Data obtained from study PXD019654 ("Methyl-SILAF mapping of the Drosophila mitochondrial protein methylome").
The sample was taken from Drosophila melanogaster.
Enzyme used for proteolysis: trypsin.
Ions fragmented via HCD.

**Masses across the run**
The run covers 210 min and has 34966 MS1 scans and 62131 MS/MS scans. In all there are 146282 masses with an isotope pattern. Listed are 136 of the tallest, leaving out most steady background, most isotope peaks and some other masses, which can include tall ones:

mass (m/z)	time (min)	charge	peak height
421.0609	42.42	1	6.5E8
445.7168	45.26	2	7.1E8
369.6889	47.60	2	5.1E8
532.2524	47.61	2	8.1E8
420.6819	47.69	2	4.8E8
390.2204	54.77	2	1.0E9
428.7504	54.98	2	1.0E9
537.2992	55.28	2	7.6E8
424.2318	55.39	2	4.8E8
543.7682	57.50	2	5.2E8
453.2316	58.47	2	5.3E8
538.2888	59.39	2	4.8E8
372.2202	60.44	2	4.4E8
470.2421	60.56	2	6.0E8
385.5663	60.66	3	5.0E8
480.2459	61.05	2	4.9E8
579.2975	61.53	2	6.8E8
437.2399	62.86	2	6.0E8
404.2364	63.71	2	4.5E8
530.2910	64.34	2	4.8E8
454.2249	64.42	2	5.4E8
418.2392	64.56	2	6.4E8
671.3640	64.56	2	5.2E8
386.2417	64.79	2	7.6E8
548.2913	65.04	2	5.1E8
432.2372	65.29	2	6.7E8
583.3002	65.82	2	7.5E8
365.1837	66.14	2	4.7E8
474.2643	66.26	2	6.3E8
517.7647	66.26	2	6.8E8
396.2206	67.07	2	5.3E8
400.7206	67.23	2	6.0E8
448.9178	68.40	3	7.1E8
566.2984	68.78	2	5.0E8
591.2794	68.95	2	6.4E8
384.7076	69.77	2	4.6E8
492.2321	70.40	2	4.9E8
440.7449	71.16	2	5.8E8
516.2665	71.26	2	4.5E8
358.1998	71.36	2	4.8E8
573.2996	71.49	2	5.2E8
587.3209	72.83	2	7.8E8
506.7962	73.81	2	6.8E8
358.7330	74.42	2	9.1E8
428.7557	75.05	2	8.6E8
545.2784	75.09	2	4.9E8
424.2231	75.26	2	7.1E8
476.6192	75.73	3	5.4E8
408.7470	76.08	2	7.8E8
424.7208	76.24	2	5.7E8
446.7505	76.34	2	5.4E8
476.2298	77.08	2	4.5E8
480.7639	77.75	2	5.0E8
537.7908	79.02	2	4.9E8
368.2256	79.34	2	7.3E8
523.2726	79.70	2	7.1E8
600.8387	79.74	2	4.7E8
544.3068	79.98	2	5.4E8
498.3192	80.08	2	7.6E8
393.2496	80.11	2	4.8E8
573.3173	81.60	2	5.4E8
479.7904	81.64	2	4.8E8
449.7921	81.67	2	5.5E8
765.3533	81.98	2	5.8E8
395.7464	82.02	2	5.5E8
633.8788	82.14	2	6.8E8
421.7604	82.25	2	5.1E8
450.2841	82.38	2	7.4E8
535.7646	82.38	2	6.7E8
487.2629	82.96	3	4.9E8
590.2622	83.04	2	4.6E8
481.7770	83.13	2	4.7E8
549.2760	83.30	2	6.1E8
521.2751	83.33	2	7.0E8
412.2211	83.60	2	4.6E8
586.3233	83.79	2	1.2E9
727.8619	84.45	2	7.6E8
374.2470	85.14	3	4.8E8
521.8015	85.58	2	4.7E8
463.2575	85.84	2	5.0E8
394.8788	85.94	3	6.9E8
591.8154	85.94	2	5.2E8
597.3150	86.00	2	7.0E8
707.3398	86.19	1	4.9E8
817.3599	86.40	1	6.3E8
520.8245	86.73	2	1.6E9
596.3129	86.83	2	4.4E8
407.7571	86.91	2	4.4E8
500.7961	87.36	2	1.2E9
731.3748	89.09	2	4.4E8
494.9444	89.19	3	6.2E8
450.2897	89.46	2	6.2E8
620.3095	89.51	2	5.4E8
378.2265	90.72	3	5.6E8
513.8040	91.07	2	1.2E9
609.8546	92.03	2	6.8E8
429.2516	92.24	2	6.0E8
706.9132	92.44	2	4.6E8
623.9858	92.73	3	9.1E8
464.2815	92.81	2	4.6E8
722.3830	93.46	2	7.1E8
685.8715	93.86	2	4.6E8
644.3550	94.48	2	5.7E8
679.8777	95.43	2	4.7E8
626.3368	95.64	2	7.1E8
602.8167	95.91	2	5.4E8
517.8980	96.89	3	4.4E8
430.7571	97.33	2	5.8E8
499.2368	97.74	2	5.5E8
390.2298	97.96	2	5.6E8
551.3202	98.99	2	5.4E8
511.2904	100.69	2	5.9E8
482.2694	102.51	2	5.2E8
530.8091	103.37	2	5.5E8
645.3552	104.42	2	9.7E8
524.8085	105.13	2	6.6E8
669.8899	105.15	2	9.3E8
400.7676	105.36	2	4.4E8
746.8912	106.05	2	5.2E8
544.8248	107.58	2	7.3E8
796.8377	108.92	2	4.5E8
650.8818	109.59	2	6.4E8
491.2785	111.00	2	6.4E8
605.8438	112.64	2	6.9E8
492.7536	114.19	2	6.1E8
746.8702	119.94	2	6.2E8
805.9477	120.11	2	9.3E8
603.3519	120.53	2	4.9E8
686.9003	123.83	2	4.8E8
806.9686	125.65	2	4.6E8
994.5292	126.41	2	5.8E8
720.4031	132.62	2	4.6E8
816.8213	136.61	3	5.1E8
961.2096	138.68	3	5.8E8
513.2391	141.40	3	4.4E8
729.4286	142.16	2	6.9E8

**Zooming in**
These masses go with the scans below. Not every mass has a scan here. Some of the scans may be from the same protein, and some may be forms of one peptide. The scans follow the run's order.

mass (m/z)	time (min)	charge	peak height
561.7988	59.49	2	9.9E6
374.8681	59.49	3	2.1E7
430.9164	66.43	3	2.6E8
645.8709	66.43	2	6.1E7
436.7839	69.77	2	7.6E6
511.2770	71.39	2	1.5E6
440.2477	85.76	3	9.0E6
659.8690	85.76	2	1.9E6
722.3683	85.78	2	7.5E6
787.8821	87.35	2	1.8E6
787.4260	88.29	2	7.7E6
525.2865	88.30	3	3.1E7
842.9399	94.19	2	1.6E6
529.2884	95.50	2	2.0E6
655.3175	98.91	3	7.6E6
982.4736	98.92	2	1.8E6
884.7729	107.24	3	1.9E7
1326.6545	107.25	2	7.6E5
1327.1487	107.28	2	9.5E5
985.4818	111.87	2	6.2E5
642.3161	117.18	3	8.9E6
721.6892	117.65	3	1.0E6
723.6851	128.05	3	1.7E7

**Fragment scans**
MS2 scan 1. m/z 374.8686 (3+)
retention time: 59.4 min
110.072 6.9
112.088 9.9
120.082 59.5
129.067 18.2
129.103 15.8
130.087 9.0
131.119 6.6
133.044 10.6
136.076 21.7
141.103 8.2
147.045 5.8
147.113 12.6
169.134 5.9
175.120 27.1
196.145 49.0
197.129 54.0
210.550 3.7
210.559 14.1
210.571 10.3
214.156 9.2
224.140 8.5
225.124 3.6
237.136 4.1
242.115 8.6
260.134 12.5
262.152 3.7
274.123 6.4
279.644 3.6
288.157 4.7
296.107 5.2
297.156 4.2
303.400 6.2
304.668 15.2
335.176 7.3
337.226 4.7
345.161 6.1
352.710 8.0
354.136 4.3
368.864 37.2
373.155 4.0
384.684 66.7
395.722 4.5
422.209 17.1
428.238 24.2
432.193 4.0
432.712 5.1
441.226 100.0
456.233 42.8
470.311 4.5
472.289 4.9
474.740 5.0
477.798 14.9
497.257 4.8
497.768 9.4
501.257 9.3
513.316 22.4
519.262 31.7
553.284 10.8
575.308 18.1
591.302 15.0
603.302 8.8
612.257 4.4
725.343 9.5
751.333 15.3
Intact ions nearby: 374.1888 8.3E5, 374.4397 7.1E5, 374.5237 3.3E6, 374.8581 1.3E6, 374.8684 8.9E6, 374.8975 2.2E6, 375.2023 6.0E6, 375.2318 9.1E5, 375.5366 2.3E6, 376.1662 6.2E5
Matches:
1) QILC[+57.0215]YNRR | 99%
Source protein: Mitochondrial-processing peptidase subunit beta (UQCR-C1, Q9VFF0)
Peak labels:
112.088 → R-17 immonium
133.044 → C(cam) immonium
136.076 → Y immonium
175.120 → y1
214.156 → a2
224.140 → b2-18
225.124 → b2-17
304.668 → y4^2+
337.226 → b3-18
368.864 → p-18^3+
384.684 → y5^2+
428.238 → y3-17
432.712 → y6-17^2+
441.226 → y6^2+
474.740 → b7^2+
497.257 → b4-18
497.768 → y7^2+
591.302 → y4-17
751.333 → y5-17
Probable second peptide in the scan: GRGGAGFPSGMK, charge 3, m/z 374.52; its peaks: y1 147.113, y3 335.176, y4 422.209, b6 456.233, y5 519.262, b7 603.302

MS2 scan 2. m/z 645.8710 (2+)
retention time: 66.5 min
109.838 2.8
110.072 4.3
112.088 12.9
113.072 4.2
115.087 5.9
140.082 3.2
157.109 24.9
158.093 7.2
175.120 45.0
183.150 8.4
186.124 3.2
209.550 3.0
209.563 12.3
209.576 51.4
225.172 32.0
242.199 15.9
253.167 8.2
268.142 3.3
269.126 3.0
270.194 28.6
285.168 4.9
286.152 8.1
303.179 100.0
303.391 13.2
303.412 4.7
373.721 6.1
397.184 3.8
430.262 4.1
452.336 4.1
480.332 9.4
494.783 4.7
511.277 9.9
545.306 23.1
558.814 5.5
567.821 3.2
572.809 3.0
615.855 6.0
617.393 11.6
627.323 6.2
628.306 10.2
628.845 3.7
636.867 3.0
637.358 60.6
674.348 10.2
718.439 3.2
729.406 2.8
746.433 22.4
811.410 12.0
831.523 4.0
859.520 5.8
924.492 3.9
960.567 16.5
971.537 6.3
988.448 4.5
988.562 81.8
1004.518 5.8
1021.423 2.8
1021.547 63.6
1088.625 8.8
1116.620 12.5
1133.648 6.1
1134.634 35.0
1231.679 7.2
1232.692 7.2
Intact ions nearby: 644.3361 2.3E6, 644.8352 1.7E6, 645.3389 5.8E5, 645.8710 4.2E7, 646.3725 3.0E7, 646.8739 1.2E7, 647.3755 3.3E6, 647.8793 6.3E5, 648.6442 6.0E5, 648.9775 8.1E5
Matches:
1) RIPLHELEQR | 99%
Source protein: Mitochondrial-processing peptidase subunit beta (UQCR-C1, Q9VFF0)
Peak labels:
110.072 → H immonium
112.088 → R-17 immonium
157.109 → y1-18
158.093 → y1-17
175.120 → y1
242.199 → a2
253.167 → b2-17
270.194 → b2
285.168 → y2-18
286.152 → y2-17
303.179 → y2
373.721 → b6^2+
430.262 → b7^2+
452.336 → a4
480.332 → b4
494.783 → b8^2+
511.277 → y8^2+
545.306 → y4
558.814 → b9^2+
567.821 → y9^2+
617.393 → b5
636.867 → p-18^2+
637.358 → p-17^2+
674.348 → y5
718.439 → a6
729.406 → b6-17
746.433 → b6
811.410 → y6
831.523 → a7
859.520 → b7
924.492 → y7
960.567 → a8
971.537 → b8-17
988.562 → b8
1004.518 → y8-17
1021.547 → y8
1088.625 → a9
1116.620 → b9
1134.634 → y9

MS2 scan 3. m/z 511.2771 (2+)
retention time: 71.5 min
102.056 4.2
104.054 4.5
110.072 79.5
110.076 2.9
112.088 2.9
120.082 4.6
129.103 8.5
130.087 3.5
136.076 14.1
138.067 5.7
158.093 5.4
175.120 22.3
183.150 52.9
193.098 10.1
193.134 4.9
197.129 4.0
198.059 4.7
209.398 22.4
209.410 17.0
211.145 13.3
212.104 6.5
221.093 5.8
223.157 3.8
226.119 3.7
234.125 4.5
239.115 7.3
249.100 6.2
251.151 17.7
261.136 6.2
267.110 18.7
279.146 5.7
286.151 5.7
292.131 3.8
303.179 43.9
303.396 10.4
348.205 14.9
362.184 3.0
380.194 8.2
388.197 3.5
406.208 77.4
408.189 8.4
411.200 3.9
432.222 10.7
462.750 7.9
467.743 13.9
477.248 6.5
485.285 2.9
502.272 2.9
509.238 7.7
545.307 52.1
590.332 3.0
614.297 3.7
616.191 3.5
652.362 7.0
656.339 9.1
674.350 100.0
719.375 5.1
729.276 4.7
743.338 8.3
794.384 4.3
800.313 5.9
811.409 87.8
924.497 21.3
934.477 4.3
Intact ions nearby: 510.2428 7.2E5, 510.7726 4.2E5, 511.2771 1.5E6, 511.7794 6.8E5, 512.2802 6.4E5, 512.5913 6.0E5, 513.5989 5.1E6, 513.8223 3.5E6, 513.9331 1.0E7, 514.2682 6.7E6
Relative to scan 2, the neutral mass is about 269.19 Da lighter. Shared peaks include that scan's y1, y2, y4, y5, y6 and y7. Moved by the same mass: that scan's b4 to 211.145 (b2 here), b5 to 348.205 (b3 here), b6 to 477.248 (b4 here), b7 to 590.332 (b5 here), b8 to 719.375 (b6 here).
Matches:
1) PLHELEQR | 99%
Source protein: Mitochondrial-processing peptidase subunit beta (UQCR-C1, Q9VFF0)
Peak labels:
102.056 → E immonium
110.072 → H immonium
112.088 → R-17 immonium
158.093 → y1-17
175.120 → y1
183.150 → a2
193.134 → b2-18
211.145 → b2
223.157 → internal LH-28
239.115 → internal HE-28
249.100 → internal HE-18
251.151 → internal LH
267.110 → internal HE
286.151 → y2-17
303.179 → y2
348.205 → b3
362.184 → internal LHE-18
380.194 → internal LHE
406.208 → y6^2+
432.222 → y3
462.750 → y7^2+
477.248 → b4
502.272 → p-18^2+
509.238 → internal HELE
545.307 → y4
590.332 → b5
656.339 → y5-18
674.350 → y5
719.375 → b6
794.384 → y6-17
811.409 → y6
924.497 → y7

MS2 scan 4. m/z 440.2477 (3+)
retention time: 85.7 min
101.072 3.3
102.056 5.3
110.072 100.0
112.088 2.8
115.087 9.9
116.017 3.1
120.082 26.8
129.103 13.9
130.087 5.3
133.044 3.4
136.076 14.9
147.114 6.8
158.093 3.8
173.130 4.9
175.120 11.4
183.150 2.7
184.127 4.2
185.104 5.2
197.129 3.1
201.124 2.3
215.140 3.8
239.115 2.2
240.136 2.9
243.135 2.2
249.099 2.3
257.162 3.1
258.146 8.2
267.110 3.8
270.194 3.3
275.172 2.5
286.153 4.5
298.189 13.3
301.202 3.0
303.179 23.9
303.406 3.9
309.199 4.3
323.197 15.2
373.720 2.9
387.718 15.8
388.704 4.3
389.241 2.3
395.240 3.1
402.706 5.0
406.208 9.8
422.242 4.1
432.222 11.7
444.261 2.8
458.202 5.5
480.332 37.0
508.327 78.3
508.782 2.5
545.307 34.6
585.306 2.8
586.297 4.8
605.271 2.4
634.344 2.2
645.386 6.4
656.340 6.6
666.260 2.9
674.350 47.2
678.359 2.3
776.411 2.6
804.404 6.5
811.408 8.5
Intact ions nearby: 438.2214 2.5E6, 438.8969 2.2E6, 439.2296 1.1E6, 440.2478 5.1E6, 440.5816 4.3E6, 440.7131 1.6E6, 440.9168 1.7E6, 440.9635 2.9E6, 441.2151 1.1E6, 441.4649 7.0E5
Against scan 2, this peptide measures about 27.99 Da heavier. The peaks in common include scan 2's y1, y2, y4, y5 and y6. Moved by the same mass, divided by the ion's charge: scan 2's b2 to 298.189, b4 to 508.327, b5 to 645.386, b6^2+ to 387.718, b7^2+ to 444.261.
Matches:
1) [+27.9949]-RIPLHELEQR | 85%
Source protein: Mitochondrial-processing peptidase subunit beta (UQCR-C1, Q9VFF0)
Peak labels:
101.072 → Q immonium
102.056 → E immonium
110.072 → H immonium
112.088 → R-17 immonium
158.093 → y1-17
175.120 → y1
185.104 → b1
215.140 → internal EL-28
239.115 → internal HE-28
243.135 → internal EL
249.099 → internal HE-18
267.110 → internal HE
270.194 → a2
286.153 → y2-17
298.189 → b2
303.179 → y2
323.197 → b5^2+
387.718 → b6^2+
395.240 → b3
406.208 → y6^2+
432.222 → y3
444.261 → b7^2+
480.332 → a4
508.327 → b4
508.782 → b8^2+
545.307 → y4
645.386 → b5
656.340 → y5-18
674.350 → y5
811.408 → y6

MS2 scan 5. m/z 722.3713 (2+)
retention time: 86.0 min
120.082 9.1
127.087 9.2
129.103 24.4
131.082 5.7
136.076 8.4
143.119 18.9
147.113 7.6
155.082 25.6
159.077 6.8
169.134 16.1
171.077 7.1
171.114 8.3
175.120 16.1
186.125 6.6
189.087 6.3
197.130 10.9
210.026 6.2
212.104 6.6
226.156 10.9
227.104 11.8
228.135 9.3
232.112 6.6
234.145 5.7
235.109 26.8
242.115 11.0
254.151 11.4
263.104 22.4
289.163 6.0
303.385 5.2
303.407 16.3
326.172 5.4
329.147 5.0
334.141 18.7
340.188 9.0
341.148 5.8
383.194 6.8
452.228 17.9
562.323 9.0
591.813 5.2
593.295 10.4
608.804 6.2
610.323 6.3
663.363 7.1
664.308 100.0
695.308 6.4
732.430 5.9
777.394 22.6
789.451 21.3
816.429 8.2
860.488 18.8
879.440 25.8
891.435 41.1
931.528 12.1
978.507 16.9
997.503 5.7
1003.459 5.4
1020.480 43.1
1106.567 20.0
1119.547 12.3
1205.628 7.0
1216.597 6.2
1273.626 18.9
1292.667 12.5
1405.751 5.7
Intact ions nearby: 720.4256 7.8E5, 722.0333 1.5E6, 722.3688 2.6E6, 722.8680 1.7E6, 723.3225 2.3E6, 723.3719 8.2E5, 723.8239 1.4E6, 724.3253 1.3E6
Matches:
1) AVGPVENLPDYNR | 99%
Source protein: Mitochondrial-processing peptidase subunit beta (UQCR-C1, Q9VFF0)
Peak labels:
136.076 → Y immonium
143.119 → a2
171.114 → b2
175.120 → y1
228.135 → b3
254.151 → internal VGP
289.163 → y2
326.172 → internal PVE
383.194 → internal GPVE
452.228 → y3
608.804 → y10^2+
664.308 → y5
777.394 → y6
891.435 → y7
1003.459 → y8-17
1020.480 → y8
1119.547 → y9
1216.597 → y10
1273.626 → y11

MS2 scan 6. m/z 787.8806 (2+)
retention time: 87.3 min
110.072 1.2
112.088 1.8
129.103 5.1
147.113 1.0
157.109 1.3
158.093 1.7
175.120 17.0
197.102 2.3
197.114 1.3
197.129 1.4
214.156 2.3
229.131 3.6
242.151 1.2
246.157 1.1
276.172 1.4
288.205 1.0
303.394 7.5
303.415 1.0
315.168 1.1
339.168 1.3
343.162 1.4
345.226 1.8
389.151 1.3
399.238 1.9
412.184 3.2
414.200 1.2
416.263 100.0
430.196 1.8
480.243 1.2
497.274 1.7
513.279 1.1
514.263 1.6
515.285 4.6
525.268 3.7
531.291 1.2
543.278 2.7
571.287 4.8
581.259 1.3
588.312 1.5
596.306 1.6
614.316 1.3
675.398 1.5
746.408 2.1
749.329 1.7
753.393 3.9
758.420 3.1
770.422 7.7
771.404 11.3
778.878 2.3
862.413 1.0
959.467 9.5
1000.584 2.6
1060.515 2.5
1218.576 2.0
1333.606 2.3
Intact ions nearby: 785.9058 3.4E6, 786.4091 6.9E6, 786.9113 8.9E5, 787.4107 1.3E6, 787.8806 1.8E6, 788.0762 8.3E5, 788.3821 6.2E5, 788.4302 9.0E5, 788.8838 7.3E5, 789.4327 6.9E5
Matches:
1) QLDGTTPIC[+57.0215]EDIGR | 98%
Source protein: Mitochondrial-processing peptidase subunit beta (UQCR-C1, Q9VFF0)
Peak labels:
112.088 → R-17 immonium
157.109 → y1-18
158.093 → y1-17
175.120 → y1
214.156 → a2
242.151 → b2
339.168 → b3-18
345.226 → y3
414.200 → b4
571.287 → y5-18
749.329 → y6
778.878 → p-18^2+
862.413 → y7
959.467 → y8
1060.515 → y9
1218.576 → y11
1333.606 → y12

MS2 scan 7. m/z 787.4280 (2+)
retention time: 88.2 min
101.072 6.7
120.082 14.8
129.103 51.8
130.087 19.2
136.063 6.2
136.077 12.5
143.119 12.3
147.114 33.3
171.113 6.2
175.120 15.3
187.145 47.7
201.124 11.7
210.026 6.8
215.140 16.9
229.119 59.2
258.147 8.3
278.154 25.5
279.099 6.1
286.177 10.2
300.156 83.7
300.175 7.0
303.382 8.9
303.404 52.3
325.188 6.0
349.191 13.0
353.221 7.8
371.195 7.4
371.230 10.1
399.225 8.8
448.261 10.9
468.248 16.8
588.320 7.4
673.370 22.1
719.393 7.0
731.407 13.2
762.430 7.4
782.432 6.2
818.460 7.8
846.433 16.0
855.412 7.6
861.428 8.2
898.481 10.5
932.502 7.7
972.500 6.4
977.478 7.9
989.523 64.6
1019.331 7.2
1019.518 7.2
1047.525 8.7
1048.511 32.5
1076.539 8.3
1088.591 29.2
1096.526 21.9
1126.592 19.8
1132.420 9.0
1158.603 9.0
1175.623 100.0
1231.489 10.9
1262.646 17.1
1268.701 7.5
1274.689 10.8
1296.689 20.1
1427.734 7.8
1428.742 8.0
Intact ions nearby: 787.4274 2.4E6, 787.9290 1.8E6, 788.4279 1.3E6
Matches:
1) IDAVSVGNVRDVAMK | 99%
Source protein: Mitochondrial-processing peptidase subunit beta (UQCR-C1, Q9VFF0)
Peak labels:
129.103 → y1-18
130.087 → y1-17
143.119 → internal AV-28
147.114 → y1
171.113 → internal AV
201.124 → a2
229.119 → b2
258.147 → internal AVS
278.154 → y2
286.177 → internal VSV
300.156 → b3
349.191 → y3
371.230 → a4
399.225 → b4
448.261 → y4
468.248 → b5-18
588.320 → y11^2+
673.370 → y13^2+
719.393 → y6
818.460 → y7
932.502 → y8
972.500 → y9-17
989.523 → y9
1088.591 → y10
1126.592 → b11
1158.603 → y11-17
1175.623 → y11
1268.701 → a13
1274.689 → y12
1296.689 → b13
1427.734 → b14
1428.742 → b14 isotope

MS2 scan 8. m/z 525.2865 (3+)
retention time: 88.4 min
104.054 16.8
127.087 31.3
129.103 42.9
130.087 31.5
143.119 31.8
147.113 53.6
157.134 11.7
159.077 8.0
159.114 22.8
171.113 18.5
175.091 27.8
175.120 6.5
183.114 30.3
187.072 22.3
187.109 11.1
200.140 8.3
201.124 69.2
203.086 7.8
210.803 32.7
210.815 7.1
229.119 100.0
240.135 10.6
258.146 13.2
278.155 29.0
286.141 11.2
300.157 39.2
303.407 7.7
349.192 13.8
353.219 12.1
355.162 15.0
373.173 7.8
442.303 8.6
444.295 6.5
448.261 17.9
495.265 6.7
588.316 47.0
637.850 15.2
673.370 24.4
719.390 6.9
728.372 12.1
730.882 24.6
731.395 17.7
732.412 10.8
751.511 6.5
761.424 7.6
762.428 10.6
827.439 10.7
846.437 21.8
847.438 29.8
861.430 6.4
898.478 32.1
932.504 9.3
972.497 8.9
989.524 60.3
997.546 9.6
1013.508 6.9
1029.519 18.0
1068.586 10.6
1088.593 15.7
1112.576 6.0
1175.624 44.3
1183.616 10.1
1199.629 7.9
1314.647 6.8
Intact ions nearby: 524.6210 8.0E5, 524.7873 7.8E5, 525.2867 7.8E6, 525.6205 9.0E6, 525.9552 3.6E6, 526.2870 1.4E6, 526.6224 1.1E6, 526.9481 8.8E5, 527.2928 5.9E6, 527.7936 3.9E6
The same neutral mass as scan 7, at another charge and at about the same time. Recurring here: that scan's y4, y6, y8, y9, y10, y11, y11^2+ and y13^2+.
Matches:
1) IDAVSVGNVRDVAMK | 99%
Source protein: Mitochondrial-processing peptidase subunit beta (UQCR-C1, Q9VFF0)
Peak labels:
104.054 → M immonium
129.103 → y1-18
130.087 → y1-17
143.119 → internal AV-28
147.113 → y1
159.077 → internal DA-28
159.114 → internal VS-28
171.113 → internal AV
175.091 → internal AM-28
187.072 → internal DA
187.109 → internal VS
201.124 → a2
203.086 → internal AM
229.119 → b2
240.135 → internal AVS-18
258.146 → internal AVS
278.155 → y2
286.141 → internal DAV
300.157 → b3
349.192 → y3
373.173 → internal DAVS
448.261 → y4
495.265 → y9^2+
588.316 → y11^2+
637.850 → y12^2+
673.370 → y13^2+
719.390 → y6
730.882 → y14^2+
932.504 → y8
972.497 → y9-17
989.524 → y9
1088.593 → y10
1175.624 → y11

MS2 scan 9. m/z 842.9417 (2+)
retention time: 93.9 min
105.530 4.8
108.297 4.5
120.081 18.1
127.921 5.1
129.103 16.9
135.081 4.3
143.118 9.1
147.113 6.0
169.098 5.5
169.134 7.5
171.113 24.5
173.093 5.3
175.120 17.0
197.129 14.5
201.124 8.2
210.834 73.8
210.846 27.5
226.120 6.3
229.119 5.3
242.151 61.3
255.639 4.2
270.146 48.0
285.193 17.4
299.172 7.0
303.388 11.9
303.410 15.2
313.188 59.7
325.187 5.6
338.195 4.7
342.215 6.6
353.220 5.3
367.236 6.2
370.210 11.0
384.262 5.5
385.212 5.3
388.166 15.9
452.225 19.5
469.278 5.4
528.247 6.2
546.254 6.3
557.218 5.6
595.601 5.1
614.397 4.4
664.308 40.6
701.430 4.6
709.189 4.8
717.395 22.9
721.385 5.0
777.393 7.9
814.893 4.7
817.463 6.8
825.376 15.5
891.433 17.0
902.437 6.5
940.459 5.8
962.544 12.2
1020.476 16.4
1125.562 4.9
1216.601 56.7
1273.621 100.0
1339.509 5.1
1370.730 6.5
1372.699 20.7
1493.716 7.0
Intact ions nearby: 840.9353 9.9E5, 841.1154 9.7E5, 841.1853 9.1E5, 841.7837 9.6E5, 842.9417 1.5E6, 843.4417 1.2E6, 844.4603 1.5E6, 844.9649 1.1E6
Against scan 5, this peptide measures about 241.14 Da heavier. The peaks in common include that scan's y1, y3, y5, y6, y7, y8, y10 and y11. Shifted by that mass: that scan's b3 to 469.278 (b6 here).
Matches:
1) AVAAVGPVENLPDYNR | 99%
Source protein: Mitochondrial-processing peptidase subunit beta (UQCR-C1, Q9VFF0)
Peak labels:
143.118 → a2
169.134 → internal PV-28
171.113 → b2
175.120 → y1
197.129 → internal PV
201.124 → internal VE-28
229.119 → internal VE
242.151 → b3
285.193 → a4
299.172 → internal AAVG
313.188 → b4
325.187 → internal NLP
353.220 → internal VGPV
452.225 → y3
469.278 → b6
664.308 → y5
777.393 → y6
891.433 → y7
1020.476 → y8
1216.601 → y10
1273.621 → y11
1372.699 → y12

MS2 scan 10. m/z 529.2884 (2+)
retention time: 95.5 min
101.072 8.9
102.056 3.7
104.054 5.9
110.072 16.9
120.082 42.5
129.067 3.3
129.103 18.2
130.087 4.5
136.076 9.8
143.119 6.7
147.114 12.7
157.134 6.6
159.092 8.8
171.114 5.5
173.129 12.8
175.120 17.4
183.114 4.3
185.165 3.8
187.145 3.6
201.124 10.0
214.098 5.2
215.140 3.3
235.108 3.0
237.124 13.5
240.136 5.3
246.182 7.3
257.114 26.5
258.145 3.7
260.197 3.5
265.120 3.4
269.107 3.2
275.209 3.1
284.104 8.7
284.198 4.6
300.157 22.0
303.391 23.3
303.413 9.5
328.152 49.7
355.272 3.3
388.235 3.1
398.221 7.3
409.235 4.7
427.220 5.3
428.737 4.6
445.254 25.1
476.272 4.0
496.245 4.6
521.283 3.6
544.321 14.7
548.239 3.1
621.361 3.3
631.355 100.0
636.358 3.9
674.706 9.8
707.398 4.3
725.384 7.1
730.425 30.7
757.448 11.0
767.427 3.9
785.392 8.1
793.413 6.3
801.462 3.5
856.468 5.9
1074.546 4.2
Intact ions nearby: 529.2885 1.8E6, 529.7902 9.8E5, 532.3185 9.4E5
Matches:
1) [+27.9949]-IDAVSVGNVR | 90%
Source protein: Mitochondrial-processing peptidase subunit beta (UQCR-C1, Q9VFF0)
Peak labels:
143.119 → internal AV-28
171.114 → internal AV
175.120 → y1
240.136 → internal AVS-18
257.114 → b2
258.145 → internal AVS
300.157 → a3
328.152 → b3
388.235 → y3
427.220 → b4
445.254 → y4
496.245 → b5-18
544.321 → y5
631.355 → y6
730.425 → y7
801.462 → y8

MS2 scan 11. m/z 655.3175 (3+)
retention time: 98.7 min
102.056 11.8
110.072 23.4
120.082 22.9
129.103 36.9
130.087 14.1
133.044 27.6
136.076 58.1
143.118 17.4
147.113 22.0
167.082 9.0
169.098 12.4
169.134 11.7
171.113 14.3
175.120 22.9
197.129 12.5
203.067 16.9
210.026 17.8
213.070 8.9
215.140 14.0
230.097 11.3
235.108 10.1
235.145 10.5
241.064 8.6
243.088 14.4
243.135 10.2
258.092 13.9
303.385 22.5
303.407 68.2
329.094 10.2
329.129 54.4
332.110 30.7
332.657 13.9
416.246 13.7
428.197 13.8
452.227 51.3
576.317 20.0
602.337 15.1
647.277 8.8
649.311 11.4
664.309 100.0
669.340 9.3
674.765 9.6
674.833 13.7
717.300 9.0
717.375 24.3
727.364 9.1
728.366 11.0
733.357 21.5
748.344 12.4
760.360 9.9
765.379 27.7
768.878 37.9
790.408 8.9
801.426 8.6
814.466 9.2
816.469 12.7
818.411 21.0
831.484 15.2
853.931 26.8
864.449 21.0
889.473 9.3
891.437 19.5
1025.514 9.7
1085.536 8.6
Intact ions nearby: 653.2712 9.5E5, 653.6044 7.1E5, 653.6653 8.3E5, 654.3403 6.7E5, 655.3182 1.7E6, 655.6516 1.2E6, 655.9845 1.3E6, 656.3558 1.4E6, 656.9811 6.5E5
Relative to scan 9, this peptide measures about 279.06 Da heavier. The peaks in common include that scan's y1, y3, y5 and y7.
Matches:
1) C[+57.0215]PAVAAVGPVENLPDYNR plus a sodium ion in place of a proton (+21.982 Da), site not determined | 90%
Source protein: Mitochondrial-processing peptidase subunit beta (UQCR-C1, Q9VFF0)
Peak labels:
133.044 → a1
136.076 → Y immonium
143.118 → internal AV-28
169.098 → internal PA
169.134 → internal PV-28
171.113 → internal AV
175.120 → y1
197.129 → internal PV
230.097 → a2
258.092 → b2
329.129 → b3
332.657 → y5^2+
428.197 → b4
452.227 → y3
647.277 → y5-17
649.311 → p-18^3+
664.309 → y5
669.340 → b7
733.357 → y13^2+
760.360 → y6-17
768.878 → y14^2+
818.411 → y15^2+
853.931 → y16^2+
891.437 → y7

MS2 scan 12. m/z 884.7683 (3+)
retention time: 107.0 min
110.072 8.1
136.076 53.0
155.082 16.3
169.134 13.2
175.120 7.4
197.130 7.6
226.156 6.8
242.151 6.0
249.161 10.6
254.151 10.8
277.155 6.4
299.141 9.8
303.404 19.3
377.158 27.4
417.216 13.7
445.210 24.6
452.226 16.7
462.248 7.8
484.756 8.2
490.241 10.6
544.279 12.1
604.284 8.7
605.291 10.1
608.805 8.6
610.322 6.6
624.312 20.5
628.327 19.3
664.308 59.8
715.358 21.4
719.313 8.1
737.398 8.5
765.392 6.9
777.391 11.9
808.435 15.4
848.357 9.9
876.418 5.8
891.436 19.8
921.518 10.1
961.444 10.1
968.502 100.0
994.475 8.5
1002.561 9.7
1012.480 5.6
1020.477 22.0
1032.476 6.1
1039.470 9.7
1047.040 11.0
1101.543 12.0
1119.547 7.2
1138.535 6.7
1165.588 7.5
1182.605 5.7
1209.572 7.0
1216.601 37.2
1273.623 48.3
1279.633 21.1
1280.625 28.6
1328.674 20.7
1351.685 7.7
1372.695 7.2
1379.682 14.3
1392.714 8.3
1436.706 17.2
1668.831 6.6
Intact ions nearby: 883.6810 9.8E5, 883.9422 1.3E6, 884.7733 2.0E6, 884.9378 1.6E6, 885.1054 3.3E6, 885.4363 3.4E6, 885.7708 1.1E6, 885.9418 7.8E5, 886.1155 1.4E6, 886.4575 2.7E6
Against scan 9, this peptide measures about 967.41 Da heavier. Shared peaks include scan 9's y3, y5, y6, y7, y8, y10, y11 and y12. Moved by the same mass: scan 9's b2 to 1138.535 (b9 here), b3 to 1209.572 (b10 here), b4 to 1280.625 (b11 here), b6 to 1436.706 (b13 here).
Matches:
1) YIYDRC[+57.0215]PAVAAVGPVENLPDYNR | 99%
Source protein: Mitochondrial-processing peptidase subunit beta (UQCR-C1, Q9VFF0)
Peak labels:
136.076 → Y immonium
155.082 → internal GP
169.134 → internal PV-28
175.120 → y1
197.130 → internal PV
242.151 → internal AVA
249.161 → a2
254.151 → internal VGP
277.155 → b2
452.226 → y3
605.291 → b10^2+
608.805 → y10^2+
664.308 → y5
777.391 → y6
891.436 → y7
1020.477 → y8
1039.470 → b8
1101.543 → y9-18
1119.547 → y9
1138.535 → b9
1209.572 → b10
1216.601 → y10
1273.623 → y11
1280.625 → b11
1351.685 → a12
1372.695 → y12
1379.682 → b12
1436.706 → b13

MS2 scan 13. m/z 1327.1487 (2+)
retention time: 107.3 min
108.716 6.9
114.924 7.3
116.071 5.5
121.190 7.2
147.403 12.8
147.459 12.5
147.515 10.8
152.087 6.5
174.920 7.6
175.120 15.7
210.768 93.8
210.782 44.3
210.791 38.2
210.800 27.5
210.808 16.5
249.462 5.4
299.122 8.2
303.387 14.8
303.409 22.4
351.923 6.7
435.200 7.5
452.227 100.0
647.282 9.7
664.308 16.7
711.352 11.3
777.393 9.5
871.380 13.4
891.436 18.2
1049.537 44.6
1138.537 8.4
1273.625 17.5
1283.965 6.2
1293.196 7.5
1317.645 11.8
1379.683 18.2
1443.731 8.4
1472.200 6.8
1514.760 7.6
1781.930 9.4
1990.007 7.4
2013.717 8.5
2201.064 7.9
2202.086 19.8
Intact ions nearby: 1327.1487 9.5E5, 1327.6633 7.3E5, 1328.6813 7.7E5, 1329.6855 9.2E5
Matches:
1) YIYDRC[+57.0215]PAVAAVGPVENLPDYNR isolated at M+1 | 99%
Source protein: Mitochondrial-processing peptidase subunit beta (UQCR-C1, Q9VFF0)
Peak labels:
175.120 → y1
435.200 → y3-17
452.227 → y3
647.282 → y5-17
664.308 → y5
711.352 → b5
777.393 → y6
871.380 → b6
891.436 → y7
1049.537 → y19^2+
1138.537 → b9
1273.625 → y11
1317.645 → p-18^2+
1379.683 → b12
1443.731 → y13
1514.760 → y14
1781.930 → y17
2201.064 → b20

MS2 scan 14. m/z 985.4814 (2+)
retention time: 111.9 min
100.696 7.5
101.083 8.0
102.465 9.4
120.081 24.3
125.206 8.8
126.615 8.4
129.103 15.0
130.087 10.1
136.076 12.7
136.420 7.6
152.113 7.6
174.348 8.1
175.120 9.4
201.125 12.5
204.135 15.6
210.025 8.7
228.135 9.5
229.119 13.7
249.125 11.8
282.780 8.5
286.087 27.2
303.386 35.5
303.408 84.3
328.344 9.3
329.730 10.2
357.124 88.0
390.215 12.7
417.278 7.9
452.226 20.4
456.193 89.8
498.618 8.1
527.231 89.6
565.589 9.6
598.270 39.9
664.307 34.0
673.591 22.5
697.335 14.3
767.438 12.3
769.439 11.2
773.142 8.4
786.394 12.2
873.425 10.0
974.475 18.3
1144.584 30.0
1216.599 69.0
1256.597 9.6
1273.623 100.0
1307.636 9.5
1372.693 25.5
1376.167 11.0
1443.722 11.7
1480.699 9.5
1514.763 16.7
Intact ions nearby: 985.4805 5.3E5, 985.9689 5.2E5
Compared with scan 11, this peptide measures about 6.02 Da heavier. The peaks in common include that scan's y1, y3 and y5.
Matches:
1) [+27.9949]-C[+57.0215]PAVAAVGPVENLPDYNR | 90%
Source protein: Mitochondrial-processing peptidase subunit beta (UQCR-C1, Q9VFF0)
Peak labels:
136.076 → Y immonium
175.120 → y1
201.125 → internal VE-28
228.135 → internal NL
229.119 → internal VE
286.087 → b2
357.124 → b3
452.226 → y3
456.193 → b4
527.231 → b5
598.270 → b6
664.307 → y5
697.335 → b7
873.425 → y7-18
1216.599 → y10
1256.597 → y11-17
1273.623 → y11
1372.693 → y12
1443.722 → y13
1514.763 → y14

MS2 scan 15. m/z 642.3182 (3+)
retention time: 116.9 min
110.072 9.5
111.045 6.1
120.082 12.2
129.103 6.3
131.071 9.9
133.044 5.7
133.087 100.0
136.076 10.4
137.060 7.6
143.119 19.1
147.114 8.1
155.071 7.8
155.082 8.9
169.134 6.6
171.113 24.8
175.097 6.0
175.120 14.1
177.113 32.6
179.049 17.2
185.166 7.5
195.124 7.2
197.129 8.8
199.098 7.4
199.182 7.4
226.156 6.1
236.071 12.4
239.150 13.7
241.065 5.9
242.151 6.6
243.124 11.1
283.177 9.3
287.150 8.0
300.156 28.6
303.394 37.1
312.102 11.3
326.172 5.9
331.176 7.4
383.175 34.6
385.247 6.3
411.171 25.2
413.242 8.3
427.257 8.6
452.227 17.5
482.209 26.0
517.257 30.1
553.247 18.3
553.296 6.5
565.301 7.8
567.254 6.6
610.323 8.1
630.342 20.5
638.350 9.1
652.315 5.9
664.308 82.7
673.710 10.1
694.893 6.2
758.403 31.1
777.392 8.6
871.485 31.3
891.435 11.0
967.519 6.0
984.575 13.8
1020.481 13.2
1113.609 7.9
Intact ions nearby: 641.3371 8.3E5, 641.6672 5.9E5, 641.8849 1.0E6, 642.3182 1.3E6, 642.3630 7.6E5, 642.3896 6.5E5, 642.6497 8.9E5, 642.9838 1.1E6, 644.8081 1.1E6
Relative to scan 11, this peptide measures about 39.00 Da lighter. The peaks in common include that scan's y1, y3, y5 and y7.
Matches:
1) C[+39.9949]PAVAAVGPVENLPDYNR | 75%
Source protein: Mitochondrial-processing peptidase subunit beta (UQCR-C1, Q9VFF0), if the peptide is right
Peak labels:
136.076 → Y immonium
175.120 → y1
241.065 → b2
242.151 → internal AVA
312.102 → b3
326.172 → internal PVE
383.175 → a4
411.171 → b4
452.227 → y3
482.209 → b5
553.247 → b6
567.254 → y4
652.315 → b7
664.308 → y5
777.392 → y6
891.435 → y7
1020.481 → y8

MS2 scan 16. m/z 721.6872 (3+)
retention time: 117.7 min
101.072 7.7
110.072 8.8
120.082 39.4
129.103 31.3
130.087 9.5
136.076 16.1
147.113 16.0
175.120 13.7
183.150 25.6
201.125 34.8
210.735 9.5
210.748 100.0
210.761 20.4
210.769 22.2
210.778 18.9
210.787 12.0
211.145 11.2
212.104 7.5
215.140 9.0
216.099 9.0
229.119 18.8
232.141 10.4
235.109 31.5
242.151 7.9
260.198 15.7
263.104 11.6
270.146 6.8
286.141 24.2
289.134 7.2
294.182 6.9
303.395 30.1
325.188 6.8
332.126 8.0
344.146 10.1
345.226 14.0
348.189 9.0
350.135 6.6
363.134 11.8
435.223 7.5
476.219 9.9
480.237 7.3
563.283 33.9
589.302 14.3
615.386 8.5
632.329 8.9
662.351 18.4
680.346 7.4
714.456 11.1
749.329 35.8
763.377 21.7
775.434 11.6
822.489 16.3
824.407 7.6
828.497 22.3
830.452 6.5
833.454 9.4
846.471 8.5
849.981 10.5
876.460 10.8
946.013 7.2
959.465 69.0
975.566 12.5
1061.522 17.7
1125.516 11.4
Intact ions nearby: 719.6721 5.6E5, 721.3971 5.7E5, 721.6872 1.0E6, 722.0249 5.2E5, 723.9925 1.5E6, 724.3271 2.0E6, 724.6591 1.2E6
Compared with scan 6, the neutral mass is about 588.29 Da heavier. Recurring here: scan 6's y1, y3, y6 and y8. Moved by the same mass: that scan's b2 to 830.452 (b7 here).
Matches:
1) TNM[+15.9949]LLQLDGTTPIC[+57.0215]EDIGR | 99%
Source protein: Mitochondrial-processing peptidase subunit beta (UQCR-C1, Q9VFF0)
Peak labels:
101.072 → Q immonium
175.120 → y1
216.099 → b2
232.141 → y2
286.141 → internal LDG
345.226 → y3
363.134 → b3
476.219 → b4
480.237 → y8^2+
589.302 → b5
749.329 → y6
830.452 → b7
959.465 → y8

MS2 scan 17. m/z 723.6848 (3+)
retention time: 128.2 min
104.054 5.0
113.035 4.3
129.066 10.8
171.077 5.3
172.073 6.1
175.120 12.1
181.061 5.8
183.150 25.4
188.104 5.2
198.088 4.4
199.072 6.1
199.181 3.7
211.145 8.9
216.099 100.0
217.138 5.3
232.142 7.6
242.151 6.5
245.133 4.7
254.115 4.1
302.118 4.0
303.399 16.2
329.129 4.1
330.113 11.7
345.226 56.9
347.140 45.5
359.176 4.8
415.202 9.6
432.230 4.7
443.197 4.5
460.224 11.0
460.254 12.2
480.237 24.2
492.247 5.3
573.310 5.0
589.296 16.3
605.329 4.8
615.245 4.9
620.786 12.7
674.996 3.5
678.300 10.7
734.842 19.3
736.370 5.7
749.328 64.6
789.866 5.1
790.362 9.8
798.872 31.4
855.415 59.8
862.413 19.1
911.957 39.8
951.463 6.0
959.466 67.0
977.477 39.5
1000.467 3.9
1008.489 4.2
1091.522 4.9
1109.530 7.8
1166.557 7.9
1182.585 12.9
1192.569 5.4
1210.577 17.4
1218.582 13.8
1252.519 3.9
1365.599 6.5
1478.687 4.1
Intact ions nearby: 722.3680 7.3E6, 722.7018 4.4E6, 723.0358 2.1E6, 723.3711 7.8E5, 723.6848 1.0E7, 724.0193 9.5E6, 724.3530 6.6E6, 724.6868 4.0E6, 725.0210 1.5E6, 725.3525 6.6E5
Compared with scan 16, this peptide measures about 5.99 Da heavier. The peaks in common include scan 16's b2, y1, y2, y3, y6, y8 and y8^2+.
Matches:
1) TNMLLQLDGTTPIC[+57.0215]EDIGR with a sodium ion in place of a proton (+21.982 Da); the site is not settled | 90%
Source protein: Mitochondrial-processing peptidase subunit beta (UQCR-C1, Q9VFF0)
Peak labels:
104.054 → M immonium
175.120 → y1
183.150 → internal PI-28
188.104 → a2
198.088 → b2-18
199.072 → b2-17
211.145 → internal PI
216.099 → b2
217.138 → internal ML-28
232.142 → y2
242.151 → internal LQ
245.133 → internal ML
329.129 → b3-18
330.113 → b3-17
345.226 → y3
347.140 → b3
359.176 → internal NML
432.230 → a4
443.197 → b4-17
460.224 → b4
460.254 → y4
480.237 → y8^2+
492.247 → internal LQLD[+21.9819]
573.310 → b5
589.296 → y5
615.245 → internal PIC[+57.0215]ED
678.300 → y12^2+
734.842 → y13^2+
749.328 → y6
789.866 → y14-18^2+
790.362 → y14-17^2+
798.872 → y14^2+
855.415 → y15^2+
862.413 → y7
911.957 → y16^2+
951.463 → b8
959.466 → y8
977.477 → y17^2+
1008.489 → b9
1091.522 → b10-18
1109.530 → b10
1182.585 → a11
1192.569 → b11-18
1210.577 → b11
1218.582 → y11

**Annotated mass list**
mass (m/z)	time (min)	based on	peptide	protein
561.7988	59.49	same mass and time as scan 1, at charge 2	QILC[+57.0215]YNRR	UQCR-C1
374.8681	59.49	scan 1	QILC[+57.0215]YNRR	UQCR-C1
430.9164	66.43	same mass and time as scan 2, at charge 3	RIPLHELEQR	UQCR-C1
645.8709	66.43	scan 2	RIPLHELEQR	UQCR-C1
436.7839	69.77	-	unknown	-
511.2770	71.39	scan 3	PLHELEQR	UQCR-C1
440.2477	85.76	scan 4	[+27.9949]-RIPLHELEQR	UQCR-C1
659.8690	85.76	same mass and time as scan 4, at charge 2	[+27.9949]-RIPLHELEQR	UQCR-C1
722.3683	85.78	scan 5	AVGPVENLPDYNR	UQCR-C1
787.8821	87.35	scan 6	QLDGTTPIC[+57.0215]EDIGR	UQCR-C1
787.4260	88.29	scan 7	IDAVSVGNVRDVAMK	UQCR-C1
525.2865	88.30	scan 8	IDAVSVGNVRDVAMK	UQCR-C1
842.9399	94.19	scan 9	AVAAVGPVENLPDYNR	UQCR-C1
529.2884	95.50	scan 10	[+27.9949]-IDAVSVGNVR	UQCR-C1
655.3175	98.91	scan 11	C[+57.0215]PAVAAVGPVENLPDYNR + a sodium ion in place of a proton (+21.982 Da) (site open)	UQCR-C1
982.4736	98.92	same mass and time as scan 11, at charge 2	C[+57.0215]PAVAAVGPVENLPDYNR and a sodium ion in place of a proton (+21.982 Da), position not fixed by the fragments	UQCR-C1
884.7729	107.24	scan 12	YIYDRC[+57.0215]PAVAAVGPVENLPDYNR	UQCR-C1
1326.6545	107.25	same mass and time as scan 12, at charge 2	YIYDRC[+57.0215]PAVAAVGPVENLPDYNR	UQCR-C1
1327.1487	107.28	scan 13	YIYDRC[+57.0215]PAVAAVGPVENLPDYNR isolated at M+1	UQCR-C1
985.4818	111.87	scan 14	[+27.9949]-C[+57.0215]PAVAAVGPVENLPDYNR	UQCR-C1
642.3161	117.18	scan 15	C[+39.9949]PAVAAVGPVENLPDYNR (uncertain)	UQCR-C1, if the peptide is right
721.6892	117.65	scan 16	TNM[+15.9949]LLQLDGTTPIC[+57.0215]EDIGR	UQCR-C1
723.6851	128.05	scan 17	TNMLLQLDGTTPIC[+57.0215]EDIGR with a sodium ion in place of a proton (+21.982 Da) (unlocalised)	UQCR-C1

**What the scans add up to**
- Scans 1, 2, 3, 4, 5, 6, 7, 8, 9, 10, 11, 12, 13, 14, 16 and 17: 11 peptides of Mitochondrial-processing peptidase subunit beta (UQCR-C1, Q9VFF0). These scans cover residues 387-460 of its 470 residues. Scan 15 may belong here too.